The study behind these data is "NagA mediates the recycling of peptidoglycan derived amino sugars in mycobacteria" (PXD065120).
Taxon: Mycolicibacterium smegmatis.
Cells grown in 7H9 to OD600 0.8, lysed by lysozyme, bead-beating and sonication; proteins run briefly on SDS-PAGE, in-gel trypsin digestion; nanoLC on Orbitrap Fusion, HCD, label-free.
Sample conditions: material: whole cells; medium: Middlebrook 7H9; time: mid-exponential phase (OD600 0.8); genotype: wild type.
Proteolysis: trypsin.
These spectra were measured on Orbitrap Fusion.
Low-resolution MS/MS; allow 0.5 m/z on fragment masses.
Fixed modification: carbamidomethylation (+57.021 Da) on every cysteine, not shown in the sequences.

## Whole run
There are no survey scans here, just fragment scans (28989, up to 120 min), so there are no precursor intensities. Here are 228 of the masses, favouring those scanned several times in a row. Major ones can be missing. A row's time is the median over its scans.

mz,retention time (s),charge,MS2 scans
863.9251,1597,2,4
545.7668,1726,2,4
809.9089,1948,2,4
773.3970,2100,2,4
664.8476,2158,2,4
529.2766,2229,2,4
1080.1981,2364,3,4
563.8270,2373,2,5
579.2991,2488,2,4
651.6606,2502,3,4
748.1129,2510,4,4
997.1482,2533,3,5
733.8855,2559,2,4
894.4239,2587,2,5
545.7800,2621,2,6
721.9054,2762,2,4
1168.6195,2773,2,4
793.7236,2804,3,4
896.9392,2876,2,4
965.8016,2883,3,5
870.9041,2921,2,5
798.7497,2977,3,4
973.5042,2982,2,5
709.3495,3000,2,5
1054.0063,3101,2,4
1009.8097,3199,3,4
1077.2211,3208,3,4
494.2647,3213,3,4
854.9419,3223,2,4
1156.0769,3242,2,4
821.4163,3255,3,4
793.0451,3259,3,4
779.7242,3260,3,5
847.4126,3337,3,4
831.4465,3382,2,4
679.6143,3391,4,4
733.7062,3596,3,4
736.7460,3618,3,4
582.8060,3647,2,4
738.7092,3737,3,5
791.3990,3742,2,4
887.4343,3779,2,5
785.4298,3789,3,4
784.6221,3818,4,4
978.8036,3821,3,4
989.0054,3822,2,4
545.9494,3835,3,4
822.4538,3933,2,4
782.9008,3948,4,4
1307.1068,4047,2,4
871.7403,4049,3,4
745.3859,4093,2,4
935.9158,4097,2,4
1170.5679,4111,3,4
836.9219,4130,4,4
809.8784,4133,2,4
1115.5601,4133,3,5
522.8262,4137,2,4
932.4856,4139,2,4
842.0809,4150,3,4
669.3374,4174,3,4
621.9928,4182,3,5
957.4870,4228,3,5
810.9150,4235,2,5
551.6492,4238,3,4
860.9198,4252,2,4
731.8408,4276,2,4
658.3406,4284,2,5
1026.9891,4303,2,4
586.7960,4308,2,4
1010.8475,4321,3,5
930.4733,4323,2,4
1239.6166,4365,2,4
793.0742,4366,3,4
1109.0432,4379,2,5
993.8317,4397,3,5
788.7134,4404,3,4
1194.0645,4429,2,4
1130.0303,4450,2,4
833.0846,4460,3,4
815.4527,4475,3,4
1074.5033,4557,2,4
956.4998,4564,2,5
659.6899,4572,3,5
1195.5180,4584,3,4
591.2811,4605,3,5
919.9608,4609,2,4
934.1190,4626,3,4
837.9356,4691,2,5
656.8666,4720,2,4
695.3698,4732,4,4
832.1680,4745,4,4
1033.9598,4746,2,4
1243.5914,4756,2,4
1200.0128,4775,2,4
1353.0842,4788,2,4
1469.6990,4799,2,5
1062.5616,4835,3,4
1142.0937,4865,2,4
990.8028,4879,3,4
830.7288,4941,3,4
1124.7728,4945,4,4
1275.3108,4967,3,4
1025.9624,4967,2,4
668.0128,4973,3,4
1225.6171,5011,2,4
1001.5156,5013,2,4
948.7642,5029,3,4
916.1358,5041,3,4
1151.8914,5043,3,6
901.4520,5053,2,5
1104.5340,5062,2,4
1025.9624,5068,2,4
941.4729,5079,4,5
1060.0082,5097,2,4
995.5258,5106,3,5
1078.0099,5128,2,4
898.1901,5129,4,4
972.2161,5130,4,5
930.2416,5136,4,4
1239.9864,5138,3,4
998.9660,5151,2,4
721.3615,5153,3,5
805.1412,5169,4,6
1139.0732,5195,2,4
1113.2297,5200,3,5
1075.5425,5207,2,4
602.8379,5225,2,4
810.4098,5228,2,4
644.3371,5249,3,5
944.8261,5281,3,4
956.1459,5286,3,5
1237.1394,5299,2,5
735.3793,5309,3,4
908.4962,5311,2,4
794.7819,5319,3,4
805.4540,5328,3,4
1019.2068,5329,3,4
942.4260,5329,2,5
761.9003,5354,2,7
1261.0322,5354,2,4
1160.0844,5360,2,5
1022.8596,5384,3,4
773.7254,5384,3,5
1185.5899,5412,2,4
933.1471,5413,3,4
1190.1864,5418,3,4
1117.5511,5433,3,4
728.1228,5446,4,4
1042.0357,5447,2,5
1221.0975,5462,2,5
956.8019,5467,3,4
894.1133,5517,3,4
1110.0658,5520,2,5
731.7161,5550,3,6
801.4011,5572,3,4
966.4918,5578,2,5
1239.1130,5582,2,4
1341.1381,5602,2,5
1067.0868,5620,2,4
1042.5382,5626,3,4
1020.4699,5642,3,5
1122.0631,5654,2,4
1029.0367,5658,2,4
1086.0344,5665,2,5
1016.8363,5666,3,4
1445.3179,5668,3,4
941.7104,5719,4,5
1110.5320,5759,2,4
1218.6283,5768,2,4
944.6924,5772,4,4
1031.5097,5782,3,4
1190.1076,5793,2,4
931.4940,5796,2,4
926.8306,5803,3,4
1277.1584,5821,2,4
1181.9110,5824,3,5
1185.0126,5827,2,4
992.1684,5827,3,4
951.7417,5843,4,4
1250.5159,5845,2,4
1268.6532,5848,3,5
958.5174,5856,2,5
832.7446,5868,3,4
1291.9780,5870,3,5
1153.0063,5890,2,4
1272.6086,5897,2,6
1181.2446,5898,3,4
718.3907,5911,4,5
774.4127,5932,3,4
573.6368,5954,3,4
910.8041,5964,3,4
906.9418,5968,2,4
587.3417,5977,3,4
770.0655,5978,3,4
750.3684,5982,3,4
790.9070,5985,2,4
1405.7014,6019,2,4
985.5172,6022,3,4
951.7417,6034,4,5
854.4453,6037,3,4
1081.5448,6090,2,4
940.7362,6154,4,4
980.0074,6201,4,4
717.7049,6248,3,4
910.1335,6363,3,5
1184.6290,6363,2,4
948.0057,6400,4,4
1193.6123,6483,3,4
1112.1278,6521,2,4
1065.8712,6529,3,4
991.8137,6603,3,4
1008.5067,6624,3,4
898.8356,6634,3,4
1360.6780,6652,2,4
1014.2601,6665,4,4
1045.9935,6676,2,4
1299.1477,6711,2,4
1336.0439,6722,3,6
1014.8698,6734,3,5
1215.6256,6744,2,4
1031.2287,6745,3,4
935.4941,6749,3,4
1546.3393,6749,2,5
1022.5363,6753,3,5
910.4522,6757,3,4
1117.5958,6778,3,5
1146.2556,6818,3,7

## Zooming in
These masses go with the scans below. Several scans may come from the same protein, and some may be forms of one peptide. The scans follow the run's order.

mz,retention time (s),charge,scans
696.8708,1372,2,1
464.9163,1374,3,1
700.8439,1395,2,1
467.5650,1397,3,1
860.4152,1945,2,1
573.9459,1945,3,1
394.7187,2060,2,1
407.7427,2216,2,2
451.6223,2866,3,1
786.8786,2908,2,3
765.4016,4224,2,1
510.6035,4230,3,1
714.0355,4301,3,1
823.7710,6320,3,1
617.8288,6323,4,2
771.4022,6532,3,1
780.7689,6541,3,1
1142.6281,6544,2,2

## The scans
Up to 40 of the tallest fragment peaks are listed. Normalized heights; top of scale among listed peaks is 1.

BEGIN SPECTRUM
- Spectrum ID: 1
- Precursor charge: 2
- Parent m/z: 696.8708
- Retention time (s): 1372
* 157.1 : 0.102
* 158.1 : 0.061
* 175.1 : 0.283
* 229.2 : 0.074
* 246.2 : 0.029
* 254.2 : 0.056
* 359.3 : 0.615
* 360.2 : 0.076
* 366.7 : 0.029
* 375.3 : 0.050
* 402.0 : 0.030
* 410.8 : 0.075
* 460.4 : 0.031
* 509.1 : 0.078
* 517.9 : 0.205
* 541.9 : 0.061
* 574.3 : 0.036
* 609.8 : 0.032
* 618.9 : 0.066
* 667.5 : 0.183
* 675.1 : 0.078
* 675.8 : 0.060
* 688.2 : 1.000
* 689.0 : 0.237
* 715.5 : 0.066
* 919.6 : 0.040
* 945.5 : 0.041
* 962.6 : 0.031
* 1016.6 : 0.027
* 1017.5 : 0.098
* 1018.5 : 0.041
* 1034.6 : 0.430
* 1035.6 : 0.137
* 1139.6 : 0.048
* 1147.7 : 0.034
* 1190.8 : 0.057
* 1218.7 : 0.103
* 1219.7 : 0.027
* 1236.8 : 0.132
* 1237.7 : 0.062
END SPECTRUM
Candidate sequences:
* RPGHTEAAVDLAR: secure
What each peak is:
  175.1 y1
  246.2 y2
  359.3 y3
  715.5 y7
  945.5 y9
  541.9 y10++
  1139.6 y11
  1236.8 y12
  618.9 y12++
  254.2 b2
  919.6 b9
  1034.6 b10
  517.9 b10++
  1147.7 b11
  1218.7 b12
  157.1 y1-H2O
  229.2 y2-NH3
  1016.6 b10-H2O
  1017.5 b10-NH3
  688.2 precursor-H2O++
  360.2 y3 iso1
  1018.5 b10-NH3 iso1
  1035.6 b10 iso1
  1237.7 y12 iso1

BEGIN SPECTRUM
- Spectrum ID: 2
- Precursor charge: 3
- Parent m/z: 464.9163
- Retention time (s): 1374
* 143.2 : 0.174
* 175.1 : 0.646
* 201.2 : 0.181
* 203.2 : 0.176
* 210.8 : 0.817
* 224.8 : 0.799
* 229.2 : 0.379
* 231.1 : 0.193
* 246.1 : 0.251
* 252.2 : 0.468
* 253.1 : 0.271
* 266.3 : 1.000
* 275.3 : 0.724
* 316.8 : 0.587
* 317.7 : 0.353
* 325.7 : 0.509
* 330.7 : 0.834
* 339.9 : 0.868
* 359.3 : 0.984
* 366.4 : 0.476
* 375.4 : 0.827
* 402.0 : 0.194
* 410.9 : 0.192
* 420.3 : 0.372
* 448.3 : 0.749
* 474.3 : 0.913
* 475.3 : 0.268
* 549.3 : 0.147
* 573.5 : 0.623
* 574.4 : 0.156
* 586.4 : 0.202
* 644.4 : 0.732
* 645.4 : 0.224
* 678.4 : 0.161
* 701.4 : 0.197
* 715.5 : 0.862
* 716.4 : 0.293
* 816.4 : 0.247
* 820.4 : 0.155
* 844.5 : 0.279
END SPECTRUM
The same neutral mass as scan 1, at another charge and at about the same time. Shared peaks include that scan's y1, y2, y3 and y7.
Candidate sequences:
* RPGHTEAAVDLAR: secure
What each peak is:
  175.1 y1
  246.1 y2
  359.3 y3
  474.3 y4
  573.5 y5
  644.4 y6
  715.5 y7
  844.5 y8
  448.3 b4
  224.8 b4++
  549.3 b5
  275.3 b5++
  678.4 b6
  339.9 b6++
  375.4 b7++
  820.4 b8
  410.9 b8++
  366.4 b7-H2O++
  475.3 y4 iso1
  645.4 y6 iso1
  716.4 y7 iso1

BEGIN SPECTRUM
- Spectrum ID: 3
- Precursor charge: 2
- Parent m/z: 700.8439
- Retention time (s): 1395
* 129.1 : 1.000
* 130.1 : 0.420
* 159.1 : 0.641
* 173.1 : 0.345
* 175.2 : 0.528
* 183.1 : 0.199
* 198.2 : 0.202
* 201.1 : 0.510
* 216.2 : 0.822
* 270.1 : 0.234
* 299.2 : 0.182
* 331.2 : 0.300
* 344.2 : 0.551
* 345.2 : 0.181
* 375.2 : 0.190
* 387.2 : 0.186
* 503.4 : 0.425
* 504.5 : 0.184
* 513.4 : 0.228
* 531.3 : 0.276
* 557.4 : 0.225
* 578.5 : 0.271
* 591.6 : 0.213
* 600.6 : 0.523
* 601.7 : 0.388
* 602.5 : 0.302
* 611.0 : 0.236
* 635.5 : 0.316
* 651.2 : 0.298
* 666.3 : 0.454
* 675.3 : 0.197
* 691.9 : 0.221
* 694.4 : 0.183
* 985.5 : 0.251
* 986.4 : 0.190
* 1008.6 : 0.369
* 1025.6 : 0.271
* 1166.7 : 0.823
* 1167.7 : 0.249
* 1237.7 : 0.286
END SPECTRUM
Candidate sequences:
* YDTDVEFRVTR: probable
What each peak is:
  175.2 y1
  375.2 y3
  531.3 y4
  1237.7 y10
  513.4 y4-H2O
  1008.6 b8-H2O
  691.9 precursor-H2O++

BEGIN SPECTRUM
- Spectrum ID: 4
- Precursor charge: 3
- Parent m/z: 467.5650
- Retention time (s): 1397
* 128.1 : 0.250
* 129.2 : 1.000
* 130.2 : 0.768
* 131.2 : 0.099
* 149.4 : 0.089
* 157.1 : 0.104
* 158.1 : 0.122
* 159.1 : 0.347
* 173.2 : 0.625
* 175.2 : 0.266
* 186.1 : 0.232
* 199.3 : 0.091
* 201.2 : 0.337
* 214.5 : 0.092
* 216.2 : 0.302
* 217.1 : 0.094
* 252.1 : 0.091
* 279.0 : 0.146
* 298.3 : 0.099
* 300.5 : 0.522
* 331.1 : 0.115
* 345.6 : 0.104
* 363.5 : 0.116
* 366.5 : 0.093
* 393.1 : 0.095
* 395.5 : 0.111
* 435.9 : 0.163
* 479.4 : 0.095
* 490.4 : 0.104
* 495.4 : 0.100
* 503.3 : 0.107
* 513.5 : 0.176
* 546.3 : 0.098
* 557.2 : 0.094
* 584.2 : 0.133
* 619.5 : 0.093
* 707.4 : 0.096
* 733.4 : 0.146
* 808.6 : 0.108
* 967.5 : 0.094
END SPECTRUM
Candidate sequences:
* YDTDVEFRVTR: probable
What each peak is:
  175.2 y1
  619.5 y10++
  279.0 b2
  495.4 b4
  435.9 b7++
  157.1 y1-H2O
  158.1 y1-NH3
  395.5 y6-H2O++

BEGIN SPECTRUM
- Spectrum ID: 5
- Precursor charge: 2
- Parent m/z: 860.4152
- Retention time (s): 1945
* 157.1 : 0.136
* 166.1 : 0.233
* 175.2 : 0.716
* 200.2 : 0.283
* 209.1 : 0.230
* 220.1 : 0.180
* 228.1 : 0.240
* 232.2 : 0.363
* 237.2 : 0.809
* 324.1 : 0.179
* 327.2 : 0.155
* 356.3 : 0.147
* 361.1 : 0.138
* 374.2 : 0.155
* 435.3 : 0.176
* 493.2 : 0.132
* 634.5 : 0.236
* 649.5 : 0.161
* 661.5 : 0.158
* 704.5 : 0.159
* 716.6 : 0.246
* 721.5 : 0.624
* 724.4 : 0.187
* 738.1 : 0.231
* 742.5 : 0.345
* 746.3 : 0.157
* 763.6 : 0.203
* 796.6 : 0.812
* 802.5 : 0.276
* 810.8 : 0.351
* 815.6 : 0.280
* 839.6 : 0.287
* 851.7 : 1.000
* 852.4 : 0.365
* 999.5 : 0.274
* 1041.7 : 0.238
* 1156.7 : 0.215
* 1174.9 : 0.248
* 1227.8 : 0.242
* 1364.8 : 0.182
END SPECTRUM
Candidate sequences:
* VHSECLTGDVFGSRR: probable
What each peak is:
  175.2 y1
  721.5 y6
  634.5 y11++
  742.5 y13++
  810.8 y14++
  237.2 b2
  324.1 b3
  999.5 b9
  157.1 y1-H2O
  704.5 y6-NH3
  435.3 b4-H2O
  209.1 a2
  851.7 precursor-H2O++
  852.4 precursor-NH3++

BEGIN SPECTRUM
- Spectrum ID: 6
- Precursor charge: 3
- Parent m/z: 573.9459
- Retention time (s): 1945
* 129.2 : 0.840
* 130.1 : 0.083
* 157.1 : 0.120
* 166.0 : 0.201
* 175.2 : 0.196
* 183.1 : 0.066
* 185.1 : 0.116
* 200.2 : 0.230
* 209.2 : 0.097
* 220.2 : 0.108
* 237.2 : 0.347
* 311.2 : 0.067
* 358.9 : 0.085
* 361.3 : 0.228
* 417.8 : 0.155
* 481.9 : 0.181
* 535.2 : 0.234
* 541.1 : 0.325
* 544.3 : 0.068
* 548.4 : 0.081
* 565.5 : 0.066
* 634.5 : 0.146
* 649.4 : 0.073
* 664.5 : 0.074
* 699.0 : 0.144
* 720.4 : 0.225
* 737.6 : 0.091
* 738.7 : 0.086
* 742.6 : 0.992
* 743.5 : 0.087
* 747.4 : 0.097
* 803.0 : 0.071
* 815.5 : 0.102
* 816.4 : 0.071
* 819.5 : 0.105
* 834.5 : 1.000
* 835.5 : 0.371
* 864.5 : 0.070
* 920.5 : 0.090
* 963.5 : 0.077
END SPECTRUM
The same neutral mass as scan 5, at another charge and at about the same time. Shared peaks include that scan's b2, y1, y11++ and y13++.
Candidate sequences:
* VHSECLTGDVFGSRR: secure
What each peak is:
  175.2 y1
  361.3 y6++
  634.5 y11++
  699.0 y12++
  742.6 y13++
  237.2 b2
  157.1 y1-H2O
  819.5 y7-NH3
  209.2 a2
  541.1 y14+++ or b10-H2O++

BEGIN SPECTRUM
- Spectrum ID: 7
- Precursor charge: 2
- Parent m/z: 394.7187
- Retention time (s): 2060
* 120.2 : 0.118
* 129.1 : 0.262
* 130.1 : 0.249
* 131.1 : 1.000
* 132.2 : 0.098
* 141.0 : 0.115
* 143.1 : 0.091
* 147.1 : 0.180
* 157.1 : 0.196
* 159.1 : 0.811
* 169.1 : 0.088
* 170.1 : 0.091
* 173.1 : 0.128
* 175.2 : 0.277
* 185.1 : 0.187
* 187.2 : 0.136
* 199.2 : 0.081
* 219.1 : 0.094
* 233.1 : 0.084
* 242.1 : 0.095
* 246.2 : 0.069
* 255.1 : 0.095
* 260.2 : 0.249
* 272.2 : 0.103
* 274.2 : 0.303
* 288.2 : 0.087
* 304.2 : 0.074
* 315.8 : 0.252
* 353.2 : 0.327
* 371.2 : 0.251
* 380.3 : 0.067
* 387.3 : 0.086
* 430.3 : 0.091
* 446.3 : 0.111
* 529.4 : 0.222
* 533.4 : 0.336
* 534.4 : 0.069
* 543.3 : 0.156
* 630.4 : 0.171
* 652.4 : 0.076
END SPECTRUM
Candidate sequences:
* SAPSWIK: secure
What each peak is:
  147.1 y1
  260.2 y2
  446.3 y3
  533.4 y4
  630.4 y5
  315.8 y5++
  529.4 b5
  129.1 y1-H2O
  242.1 y2-H2O
  141.0 b2-H2O
  131.1 a2
  534.4 y4 iso1

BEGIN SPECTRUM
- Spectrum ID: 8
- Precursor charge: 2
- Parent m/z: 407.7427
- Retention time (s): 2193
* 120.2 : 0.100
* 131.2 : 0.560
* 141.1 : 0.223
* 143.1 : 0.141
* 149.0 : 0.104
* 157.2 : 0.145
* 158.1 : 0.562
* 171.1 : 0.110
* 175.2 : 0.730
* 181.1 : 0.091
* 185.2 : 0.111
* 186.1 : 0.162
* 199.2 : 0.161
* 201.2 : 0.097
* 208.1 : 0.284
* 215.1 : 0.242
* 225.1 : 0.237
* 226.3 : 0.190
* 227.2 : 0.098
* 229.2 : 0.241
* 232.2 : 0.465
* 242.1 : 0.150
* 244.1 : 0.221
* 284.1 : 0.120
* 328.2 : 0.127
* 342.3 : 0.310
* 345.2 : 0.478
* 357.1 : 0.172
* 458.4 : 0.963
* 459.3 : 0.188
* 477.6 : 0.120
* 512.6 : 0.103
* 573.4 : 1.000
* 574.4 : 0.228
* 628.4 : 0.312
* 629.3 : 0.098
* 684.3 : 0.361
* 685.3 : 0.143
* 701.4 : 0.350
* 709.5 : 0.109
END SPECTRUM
Candidate sequences:
* LQDLIGR: probable
What each peak is:
  175.2 y1
  232.2 y2
  345.2 y3
  458.4 y4
  573.4 y5
  701.4 y6
  242.1 b2
  357.1 b3
  157.2 y1-H2O
  158.1 y1-NH3
  215.1 y2-NH3
  328.2 y3-NH3
  225.1 b2-NH3
  459.3 y4 iso1
  574.4 y5 iso1

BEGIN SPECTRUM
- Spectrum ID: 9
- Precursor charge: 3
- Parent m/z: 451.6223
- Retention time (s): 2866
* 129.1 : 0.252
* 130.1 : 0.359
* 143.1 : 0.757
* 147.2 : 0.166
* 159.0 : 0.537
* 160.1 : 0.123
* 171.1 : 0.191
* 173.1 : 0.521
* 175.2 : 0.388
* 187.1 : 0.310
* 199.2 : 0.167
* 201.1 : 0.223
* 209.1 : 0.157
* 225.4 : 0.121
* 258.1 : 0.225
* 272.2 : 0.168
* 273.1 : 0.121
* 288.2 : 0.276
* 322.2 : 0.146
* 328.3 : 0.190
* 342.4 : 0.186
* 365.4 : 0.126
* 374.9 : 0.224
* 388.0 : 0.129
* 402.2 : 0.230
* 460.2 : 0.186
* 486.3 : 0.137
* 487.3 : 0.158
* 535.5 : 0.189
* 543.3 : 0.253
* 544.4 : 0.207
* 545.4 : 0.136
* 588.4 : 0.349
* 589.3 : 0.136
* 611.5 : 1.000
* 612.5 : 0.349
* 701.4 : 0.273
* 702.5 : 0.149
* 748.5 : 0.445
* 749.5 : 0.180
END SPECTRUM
Candidate sequences:
* GLLLAHHPLLLR: secure
What each peak is:
  175.2 y1
  288.2 y2
  201.1 y3++
  611.5 y5
  748.5 y6
  374.9 y6++
  535.5 y9++
  171.1 b2
  143.1 a2
  612.5 y5 iso1
  749.5 y6 iso1

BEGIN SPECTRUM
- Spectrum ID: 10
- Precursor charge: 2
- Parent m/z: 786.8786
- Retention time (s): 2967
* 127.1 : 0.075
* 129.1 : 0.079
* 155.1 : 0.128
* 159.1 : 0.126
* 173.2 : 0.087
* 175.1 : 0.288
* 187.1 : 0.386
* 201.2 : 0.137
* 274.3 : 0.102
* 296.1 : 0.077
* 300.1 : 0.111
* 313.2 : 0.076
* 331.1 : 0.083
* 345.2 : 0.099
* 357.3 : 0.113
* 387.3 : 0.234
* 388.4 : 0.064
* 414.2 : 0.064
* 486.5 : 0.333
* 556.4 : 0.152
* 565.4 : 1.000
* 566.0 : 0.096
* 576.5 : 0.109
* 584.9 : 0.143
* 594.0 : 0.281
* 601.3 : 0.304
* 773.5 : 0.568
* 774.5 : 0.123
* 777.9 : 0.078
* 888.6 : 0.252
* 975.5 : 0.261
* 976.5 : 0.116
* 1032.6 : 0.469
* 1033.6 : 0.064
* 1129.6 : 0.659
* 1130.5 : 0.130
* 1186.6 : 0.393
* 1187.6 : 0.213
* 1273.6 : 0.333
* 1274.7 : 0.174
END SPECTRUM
Candidate sequences:
* GEISGPGSDGDDVLVR: secure
What each peak is:
  175.1 y1
  274.3 y2
  486.5 y4
  601.3 y5
  773.5 y7
  888.6 y8
  975.5 y9
  1032.6 y10
  1129.6 y11
  565.4 y11++
  594.0 y12++
  1273.6 y13
  187.1 b2
  300.1 b3
  556.4 y11-H2O++
  584.9 y12-H2O++
  159.1 a2
  387.3 b4 or y3
  1186.6 y12 or b13
  777.9 precursor-H2O++
  774.5 y7 iso1
  976.5 y9 iso1
  1033.6 y10 iso1
  1130.5 y11 iso1
  1274.7 y13 iso1

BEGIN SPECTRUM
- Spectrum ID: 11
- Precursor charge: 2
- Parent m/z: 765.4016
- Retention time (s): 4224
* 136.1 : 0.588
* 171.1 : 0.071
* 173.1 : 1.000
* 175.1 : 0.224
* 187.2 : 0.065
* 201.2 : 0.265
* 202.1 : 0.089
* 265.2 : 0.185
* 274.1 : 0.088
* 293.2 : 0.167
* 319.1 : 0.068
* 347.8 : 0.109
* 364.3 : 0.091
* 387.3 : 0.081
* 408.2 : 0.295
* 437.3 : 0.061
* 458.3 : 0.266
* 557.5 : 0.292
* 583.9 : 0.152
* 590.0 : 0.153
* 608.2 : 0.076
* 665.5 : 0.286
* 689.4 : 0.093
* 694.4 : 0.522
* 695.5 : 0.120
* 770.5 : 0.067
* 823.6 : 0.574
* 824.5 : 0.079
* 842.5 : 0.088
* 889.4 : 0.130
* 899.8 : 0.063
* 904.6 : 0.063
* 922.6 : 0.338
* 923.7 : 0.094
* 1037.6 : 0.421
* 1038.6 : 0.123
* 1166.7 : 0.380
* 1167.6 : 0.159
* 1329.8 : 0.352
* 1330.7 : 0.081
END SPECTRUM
Candidate sequences:
* SIYEDVEHVALVR: secure
What each peak is:
  175.1 y1
  274.1 y2
  387.3 y3
  458.3 y4
  557.5 y5
  694.4 y6
  347.8 y6++
  823.6 y7
  922.6 y8
  1037.6 y9
  1166.7 y10
  583.9 y10++
  1329.8 y11
  665.5 y11++
  201.2 b2
  364.3 b3
  608.2 b5
  904.6 y8-H2O
  689.4 b6-H2O
  173.1 a2
  136.1 imm Y
  695.5 y6 iso1
  824.5 y7 iso1
  923.7 y8 iso1
  1038.6 y9 iso1
  1167.6 y10 iso1
  1330.7 y11 iso1

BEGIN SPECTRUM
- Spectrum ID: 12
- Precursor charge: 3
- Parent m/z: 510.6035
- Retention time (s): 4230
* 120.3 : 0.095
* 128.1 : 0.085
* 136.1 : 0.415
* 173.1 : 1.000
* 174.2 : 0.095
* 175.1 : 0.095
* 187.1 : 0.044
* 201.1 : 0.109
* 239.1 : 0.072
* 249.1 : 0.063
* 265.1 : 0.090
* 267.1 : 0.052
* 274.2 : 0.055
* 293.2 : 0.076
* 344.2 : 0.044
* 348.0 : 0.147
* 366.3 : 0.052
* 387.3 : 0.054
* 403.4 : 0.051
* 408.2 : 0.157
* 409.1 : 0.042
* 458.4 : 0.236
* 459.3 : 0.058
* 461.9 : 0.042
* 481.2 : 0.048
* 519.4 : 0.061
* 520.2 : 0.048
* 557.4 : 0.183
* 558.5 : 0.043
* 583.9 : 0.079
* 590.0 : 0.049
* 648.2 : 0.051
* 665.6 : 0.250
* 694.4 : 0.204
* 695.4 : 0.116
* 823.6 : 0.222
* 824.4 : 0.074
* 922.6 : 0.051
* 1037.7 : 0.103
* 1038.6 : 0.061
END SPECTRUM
Same neutral mass as scan 11, in a different charge state and at about the same time. Shared peaks include that scan's y5, y6, y6++, y7, y8, y9, y10++ and y11++.
Candidate sequences:
* SIYEDVEHVALVR: secure
What each peak is:
  175.1 y1
  274.2 y2
  387.3 y3
  458.4 y4
  557.4 y5
  694.4 y6
  348.0 y6++
  823.6 y7
  922.6 y8
  461.9 y8++
  1037.7 y9
  519.4 y9++
  583.9 y10++
  665.6 y11++
  201.1 b2
  403.4 y7-H2O++
  173.1 a2
  136.1 imm Y
  459.3 y4 iso1
  558.5 y5 iso1
  695.4 y6 iso1
  824.4 y7 iso1
  1038.6 y9 iso1

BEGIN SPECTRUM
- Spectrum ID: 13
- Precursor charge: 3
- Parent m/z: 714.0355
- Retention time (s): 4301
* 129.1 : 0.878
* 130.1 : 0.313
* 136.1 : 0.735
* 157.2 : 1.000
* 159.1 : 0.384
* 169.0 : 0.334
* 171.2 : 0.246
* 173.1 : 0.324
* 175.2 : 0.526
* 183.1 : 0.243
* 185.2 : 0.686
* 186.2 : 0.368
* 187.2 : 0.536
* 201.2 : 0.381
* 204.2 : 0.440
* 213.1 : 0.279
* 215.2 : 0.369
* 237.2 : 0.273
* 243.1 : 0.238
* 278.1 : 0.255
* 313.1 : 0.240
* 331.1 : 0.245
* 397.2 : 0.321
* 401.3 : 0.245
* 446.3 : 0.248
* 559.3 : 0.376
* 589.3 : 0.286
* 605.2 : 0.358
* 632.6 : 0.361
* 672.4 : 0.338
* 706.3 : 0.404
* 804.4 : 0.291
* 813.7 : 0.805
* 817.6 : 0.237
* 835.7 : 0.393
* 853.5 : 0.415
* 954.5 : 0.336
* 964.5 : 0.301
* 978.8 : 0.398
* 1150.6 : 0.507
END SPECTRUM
Candidate sequences:
* ALTDNPALDKFTFTGSSAVGK: secure
What each peak is:
  204.2 y2
  605.2 y7
  706.3 y8
  853.5 y9
  954.5 y10
  813.7 y16++
  978.8 y19++
  185.2 b2
  401.3 b4
  129.1 y1-H2O
  804.4 y16-H2O++
  157.2 a2

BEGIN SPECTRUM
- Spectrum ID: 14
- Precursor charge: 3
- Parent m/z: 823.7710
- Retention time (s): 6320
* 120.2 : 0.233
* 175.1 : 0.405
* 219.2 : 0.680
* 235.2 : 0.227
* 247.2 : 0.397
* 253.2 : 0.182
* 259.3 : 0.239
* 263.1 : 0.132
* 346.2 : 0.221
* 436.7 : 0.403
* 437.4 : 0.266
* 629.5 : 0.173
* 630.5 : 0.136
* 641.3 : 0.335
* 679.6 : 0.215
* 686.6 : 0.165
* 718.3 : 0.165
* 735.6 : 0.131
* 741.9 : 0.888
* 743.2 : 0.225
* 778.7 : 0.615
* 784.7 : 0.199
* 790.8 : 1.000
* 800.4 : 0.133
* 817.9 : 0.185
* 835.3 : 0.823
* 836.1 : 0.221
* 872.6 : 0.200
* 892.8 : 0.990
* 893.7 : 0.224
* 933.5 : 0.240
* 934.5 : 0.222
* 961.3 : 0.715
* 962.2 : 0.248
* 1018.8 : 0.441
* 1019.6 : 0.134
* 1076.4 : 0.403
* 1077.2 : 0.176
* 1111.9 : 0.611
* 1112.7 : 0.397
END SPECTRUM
Candidate sequences:
* VFADDHDLALISIADLIEWRR selected as M+1: secure
What each peak is:
  175.1 y1
  259.3 y3++
  872.6 y6
  436.7 y6++
  686.6 y11++
  743.2 y12++
  778.7 y13++
  835.3 y14++
  892.8 y15++
  961.3 y16++
  641.3 y16+++
  1018.8 y17++
  679.6 y17+++
  1076.4 y18++
  1111.9 y19++
  790.8 y20+++
  247.2 b2
  800.4 b7
  219.2 a2
  741.9 b14++ or y19+++
  120.2 imm F

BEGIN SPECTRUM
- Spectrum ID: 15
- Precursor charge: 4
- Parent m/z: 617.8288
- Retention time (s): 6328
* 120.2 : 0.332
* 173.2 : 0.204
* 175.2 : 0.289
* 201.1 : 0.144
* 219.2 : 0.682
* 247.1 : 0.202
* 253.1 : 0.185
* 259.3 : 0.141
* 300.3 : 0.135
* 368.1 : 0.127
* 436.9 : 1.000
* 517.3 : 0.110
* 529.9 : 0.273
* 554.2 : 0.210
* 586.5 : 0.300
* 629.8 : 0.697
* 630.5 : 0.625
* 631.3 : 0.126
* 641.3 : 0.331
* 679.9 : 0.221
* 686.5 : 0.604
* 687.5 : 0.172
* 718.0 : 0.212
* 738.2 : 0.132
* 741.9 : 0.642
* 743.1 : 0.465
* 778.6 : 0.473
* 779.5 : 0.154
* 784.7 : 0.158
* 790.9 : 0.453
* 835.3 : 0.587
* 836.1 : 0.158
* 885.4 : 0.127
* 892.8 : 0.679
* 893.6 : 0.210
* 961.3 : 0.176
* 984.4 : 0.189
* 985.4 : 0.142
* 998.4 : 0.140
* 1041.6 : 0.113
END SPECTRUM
Candidate sequences:
* VFADDHDLALISIADLIEWRR: secure
What each peak is:
  175.2 y1
  517.3 y3
  259.3 y3++
  436.9 y6++
  529.9 y8++
  586.5 y9++
  629.8 y10++
  686.5 y11++
  743.1 y12++
  778.6 y13++
  835.3 y14++
  892.8 y15++
  961.3 y16++
  641.3 y16+++
  718.0 y18+++
  247.1 b2
  984.4 b9
  1041.6 y8-NH3
  300.3 b3-H2O
  219.2 a2
  885.4 a8
  741.9 b14++ or y19+++
  120.2 imm F
  985.4 b9 iso1

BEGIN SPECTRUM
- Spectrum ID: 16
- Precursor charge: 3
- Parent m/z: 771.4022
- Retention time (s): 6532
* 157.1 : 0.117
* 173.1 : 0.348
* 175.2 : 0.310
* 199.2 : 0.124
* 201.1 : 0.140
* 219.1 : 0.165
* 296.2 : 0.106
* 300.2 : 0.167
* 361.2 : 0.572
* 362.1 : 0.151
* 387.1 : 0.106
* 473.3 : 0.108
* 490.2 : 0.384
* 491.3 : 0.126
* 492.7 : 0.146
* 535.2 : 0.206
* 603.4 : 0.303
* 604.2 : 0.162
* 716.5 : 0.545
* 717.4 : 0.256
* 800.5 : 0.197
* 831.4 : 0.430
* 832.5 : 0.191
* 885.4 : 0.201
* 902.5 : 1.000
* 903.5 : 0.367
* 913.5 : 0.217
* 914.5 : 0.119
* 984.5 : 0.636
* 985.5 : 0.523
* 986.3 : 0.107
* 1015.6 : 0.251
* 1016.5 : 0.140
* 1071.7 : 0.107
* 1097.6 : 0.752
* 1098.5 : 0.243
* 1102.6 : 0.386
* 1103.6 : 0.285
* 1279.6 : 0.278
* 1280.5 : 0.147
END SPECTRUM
Relative to scan 15, this peptide measures about 156.10 Da lighter. Shared peaks include that scan's b9 and y1. Shifted by that mass: that scan's y3 to 361.2 (y2 here).
Candidate sequences:
* VFADDHDLALISIADLIEWR: secure
What each peak is:
  175.2 y1
  361.2 y2
  490.2 y3
  603.4 y4
  716.5 y5
  831.4 y6
  902.5 y7
  1015.6 y8
  1102.6 y9
  800.5 b7
  913.5 b8
  984.5 b9
  492.7 b9++
  1097.6 b10
  157.1 y1-H2O
  473.3 y3-NH3
  300.2 b3-H2O
  1279.6 b12-H2O
  219.1 a2
  885.4 y7-NH3 or a8
  362.1 y2 iso1
  491.3 y3 iso1
  717.4 y5 iso1
  832.5 y6 iso1
  903.5 y7 iso1
  914.5 b8 iso1
  1016.5 y8 iso1
  1098.5 b10 iso1
  1103.6 y9 iso1
  1280.5 b12-H2O iso1

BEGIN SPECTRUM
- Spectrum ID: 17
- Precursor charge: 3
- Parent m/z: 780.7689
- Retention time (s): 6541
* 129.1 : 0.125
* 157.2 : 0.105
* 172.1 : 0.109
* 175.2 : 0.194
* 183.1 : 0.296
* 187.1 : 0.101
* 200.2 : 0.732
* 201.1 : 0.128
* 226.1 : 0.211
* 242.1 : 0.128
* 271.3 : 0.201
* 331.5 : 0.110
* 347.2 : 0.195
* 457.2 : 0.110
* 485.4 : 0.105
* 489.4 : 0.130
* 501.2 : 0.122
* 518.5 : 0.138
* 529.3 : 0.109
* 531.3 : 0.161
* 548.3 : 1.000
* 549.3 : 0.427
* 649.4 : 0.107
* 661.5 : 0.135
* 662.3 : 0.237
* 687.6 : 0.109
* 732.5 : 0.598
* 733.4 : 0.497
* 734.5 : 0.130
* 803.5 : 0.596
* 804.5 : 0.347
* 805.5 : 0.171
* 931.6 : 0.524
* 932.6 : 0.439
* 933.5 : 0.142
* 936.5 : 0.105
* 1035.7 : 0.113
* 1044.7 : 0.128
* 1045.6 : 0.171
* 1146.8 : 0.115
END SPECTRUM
Candidate sequences:
* SDLAQALETGGPAVALLAFLAVGR: outside chance
What each peak is:
  175.2 y1
  662.3 y6
  649.4 y13++

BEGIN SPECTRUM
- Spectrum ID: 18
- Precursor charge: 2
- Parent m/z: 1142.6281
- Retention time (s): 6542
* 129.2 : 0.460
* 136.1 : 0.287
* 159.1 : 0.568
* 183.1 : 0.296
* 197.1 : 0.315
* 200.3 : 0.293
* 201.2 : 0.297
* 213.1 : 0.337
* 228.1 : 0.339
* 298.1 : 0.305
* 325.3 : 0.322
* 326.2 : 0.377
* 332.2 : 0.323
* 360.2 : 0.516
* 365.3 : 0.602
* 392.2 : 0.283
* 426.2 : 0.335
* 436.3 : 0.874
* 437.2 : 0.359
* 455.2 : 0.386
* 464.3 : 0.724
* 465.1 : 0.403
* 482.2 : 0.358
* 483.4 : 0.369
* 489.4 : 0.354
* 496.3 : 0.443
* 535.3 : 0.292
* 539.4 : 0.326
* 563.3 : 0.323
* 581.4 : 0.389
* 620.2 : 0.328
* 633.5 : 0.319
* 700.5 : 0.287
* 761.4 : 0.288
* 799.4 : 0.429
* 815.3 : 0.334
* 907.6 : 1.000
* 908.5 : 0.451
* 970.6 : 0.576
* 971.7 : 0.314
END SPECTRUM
Candidate sequences:
* EPVGVVGAVVAWNVPFFLAANK: uncertain
What each peak is:
  332.2 y3
  326.2 b3
  482.2 b5
  581.4 b6
  129.2 y1-H2O
  365.3 b4-H2O
  464.3 b5-H2O
  563.3 b6-H2O
  298.1 a3
  907.6 y8 or b10
  159.1 imm W

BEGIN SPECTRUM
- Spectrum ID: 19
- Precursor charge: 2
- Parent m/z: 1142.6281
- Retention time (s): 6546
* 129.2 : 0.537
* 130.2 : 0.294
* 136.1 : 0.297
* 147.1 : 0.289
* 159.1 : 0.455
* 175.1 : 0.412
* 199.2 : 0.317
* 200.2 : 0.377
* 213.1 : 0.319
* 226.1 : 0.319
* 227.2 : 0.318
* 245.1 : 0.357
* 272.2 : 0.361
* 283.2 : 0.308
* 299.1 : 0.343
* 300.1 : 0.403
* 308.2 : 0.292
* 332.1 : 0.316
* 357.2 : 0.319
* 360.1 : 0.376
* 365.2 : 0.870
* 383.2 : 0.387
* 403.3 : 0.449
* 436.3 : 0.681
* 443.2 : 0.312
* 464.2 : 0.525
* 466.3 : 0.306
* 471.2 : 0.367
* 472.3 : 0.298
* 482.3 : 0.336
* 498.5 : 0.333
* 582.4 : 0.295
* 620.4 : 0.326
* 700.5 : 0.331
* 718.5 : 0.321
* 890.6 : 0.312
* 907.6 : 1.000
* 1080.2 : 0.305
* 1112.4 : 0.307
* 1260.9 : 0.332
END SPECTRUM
Candidate sequences:
* EPVGVVGAVVAWNVPFFLAANK: probable
What each peak is:
  147.1 y1
  332.1 y3
  403.3 y4
  383.2 b4
  482.3 b5
  129.2 y1-H2O
  308.2 b3-H2O
  365.2 b4-H2O
  620.4 b7-H2O
  199.2 a2
  907.6 y8 or b10
  159.1 imm W

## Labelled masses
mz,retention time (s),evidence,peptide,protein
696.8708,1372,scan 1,RPGHTEAAVDLAR,ribAB
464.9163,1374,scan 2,RPGHTEAAVDLAR,ribAB
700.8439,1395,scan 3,YDTDVEFRVTR,Acyl-CoA thioesterase (I7FUC6)
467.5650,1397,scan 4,YDTDVEFRVTR,Acyl-CoA thioesterase (I7FUC6)
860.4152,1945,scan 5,VHSECLTGDVFGSRR,ribAB
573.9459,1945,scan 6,VHSECLTGDVFGSRR,ribAB
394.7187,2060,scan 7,SAPSWIK,Acyl-CoA thioesterase (I7FUC6)
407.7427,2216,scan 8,LQDLIGR,-
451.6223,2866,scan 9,GLLLAHHPLLLR,GTP cyclohydrolase 1 type 2 homolog (I7FPL7)
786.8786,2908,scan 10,GEISGPGSDGDDVLVR,ribAB
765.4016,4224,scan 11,SIYEDVEHVALVR,ribAB
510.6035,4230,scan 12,SIYEDVEHVALVR,ribAB
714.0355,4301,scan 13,ALTDNPALDKFTFTGSSAVGK,aldehyde dehydrogenase (NAD(+)) (A0QP86)
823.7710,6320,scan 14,VFADDHDLALISIADLIEWRR selected as M+1,ribAB
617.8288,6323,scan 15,VFADDHDLALISIADLIEWRR,ribAB
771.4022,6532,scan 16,VFADDHDLALISIADLIEWR,ribAB
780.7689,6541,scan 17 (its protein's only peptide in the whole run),SDLAQALETGGPAVALLAFLAVGR (only a guess),"Iron permease FTR1 (I7G7L6), if the peptide is right (rests on one peptide)"
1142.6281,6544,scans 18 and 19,EPVGVVGAVVAWNVPFFLAANK,aldehyde dehydrogenase (NAD(+)) (A0QP86)

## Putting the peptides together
- Scans 1, 2, 5, 6, 10, 11, 12, 14, 15 and 16: 6 peptides of Riboflavin biosynthesis protein RibBA (ribAB, I7GAE8). These scans cover residues 141-153, 183-203 and 231-274 of its 439 residues.
- Scans 3, 4 and 7: 2 peptides of Acyl-CoA thioesterase (MSMEI_6047, I7FUC6). These scans cover residues 2-8 and 69-79 of its 265 residues.
- Scans 13 and 19: 2 peptides of aldehyde dehydrogenase (NAD(+)) (MSMEG_0309, A0QP86). These scans cover residues 155-176 and 228-248 of its 497 residues. Scan 18 may belong here too.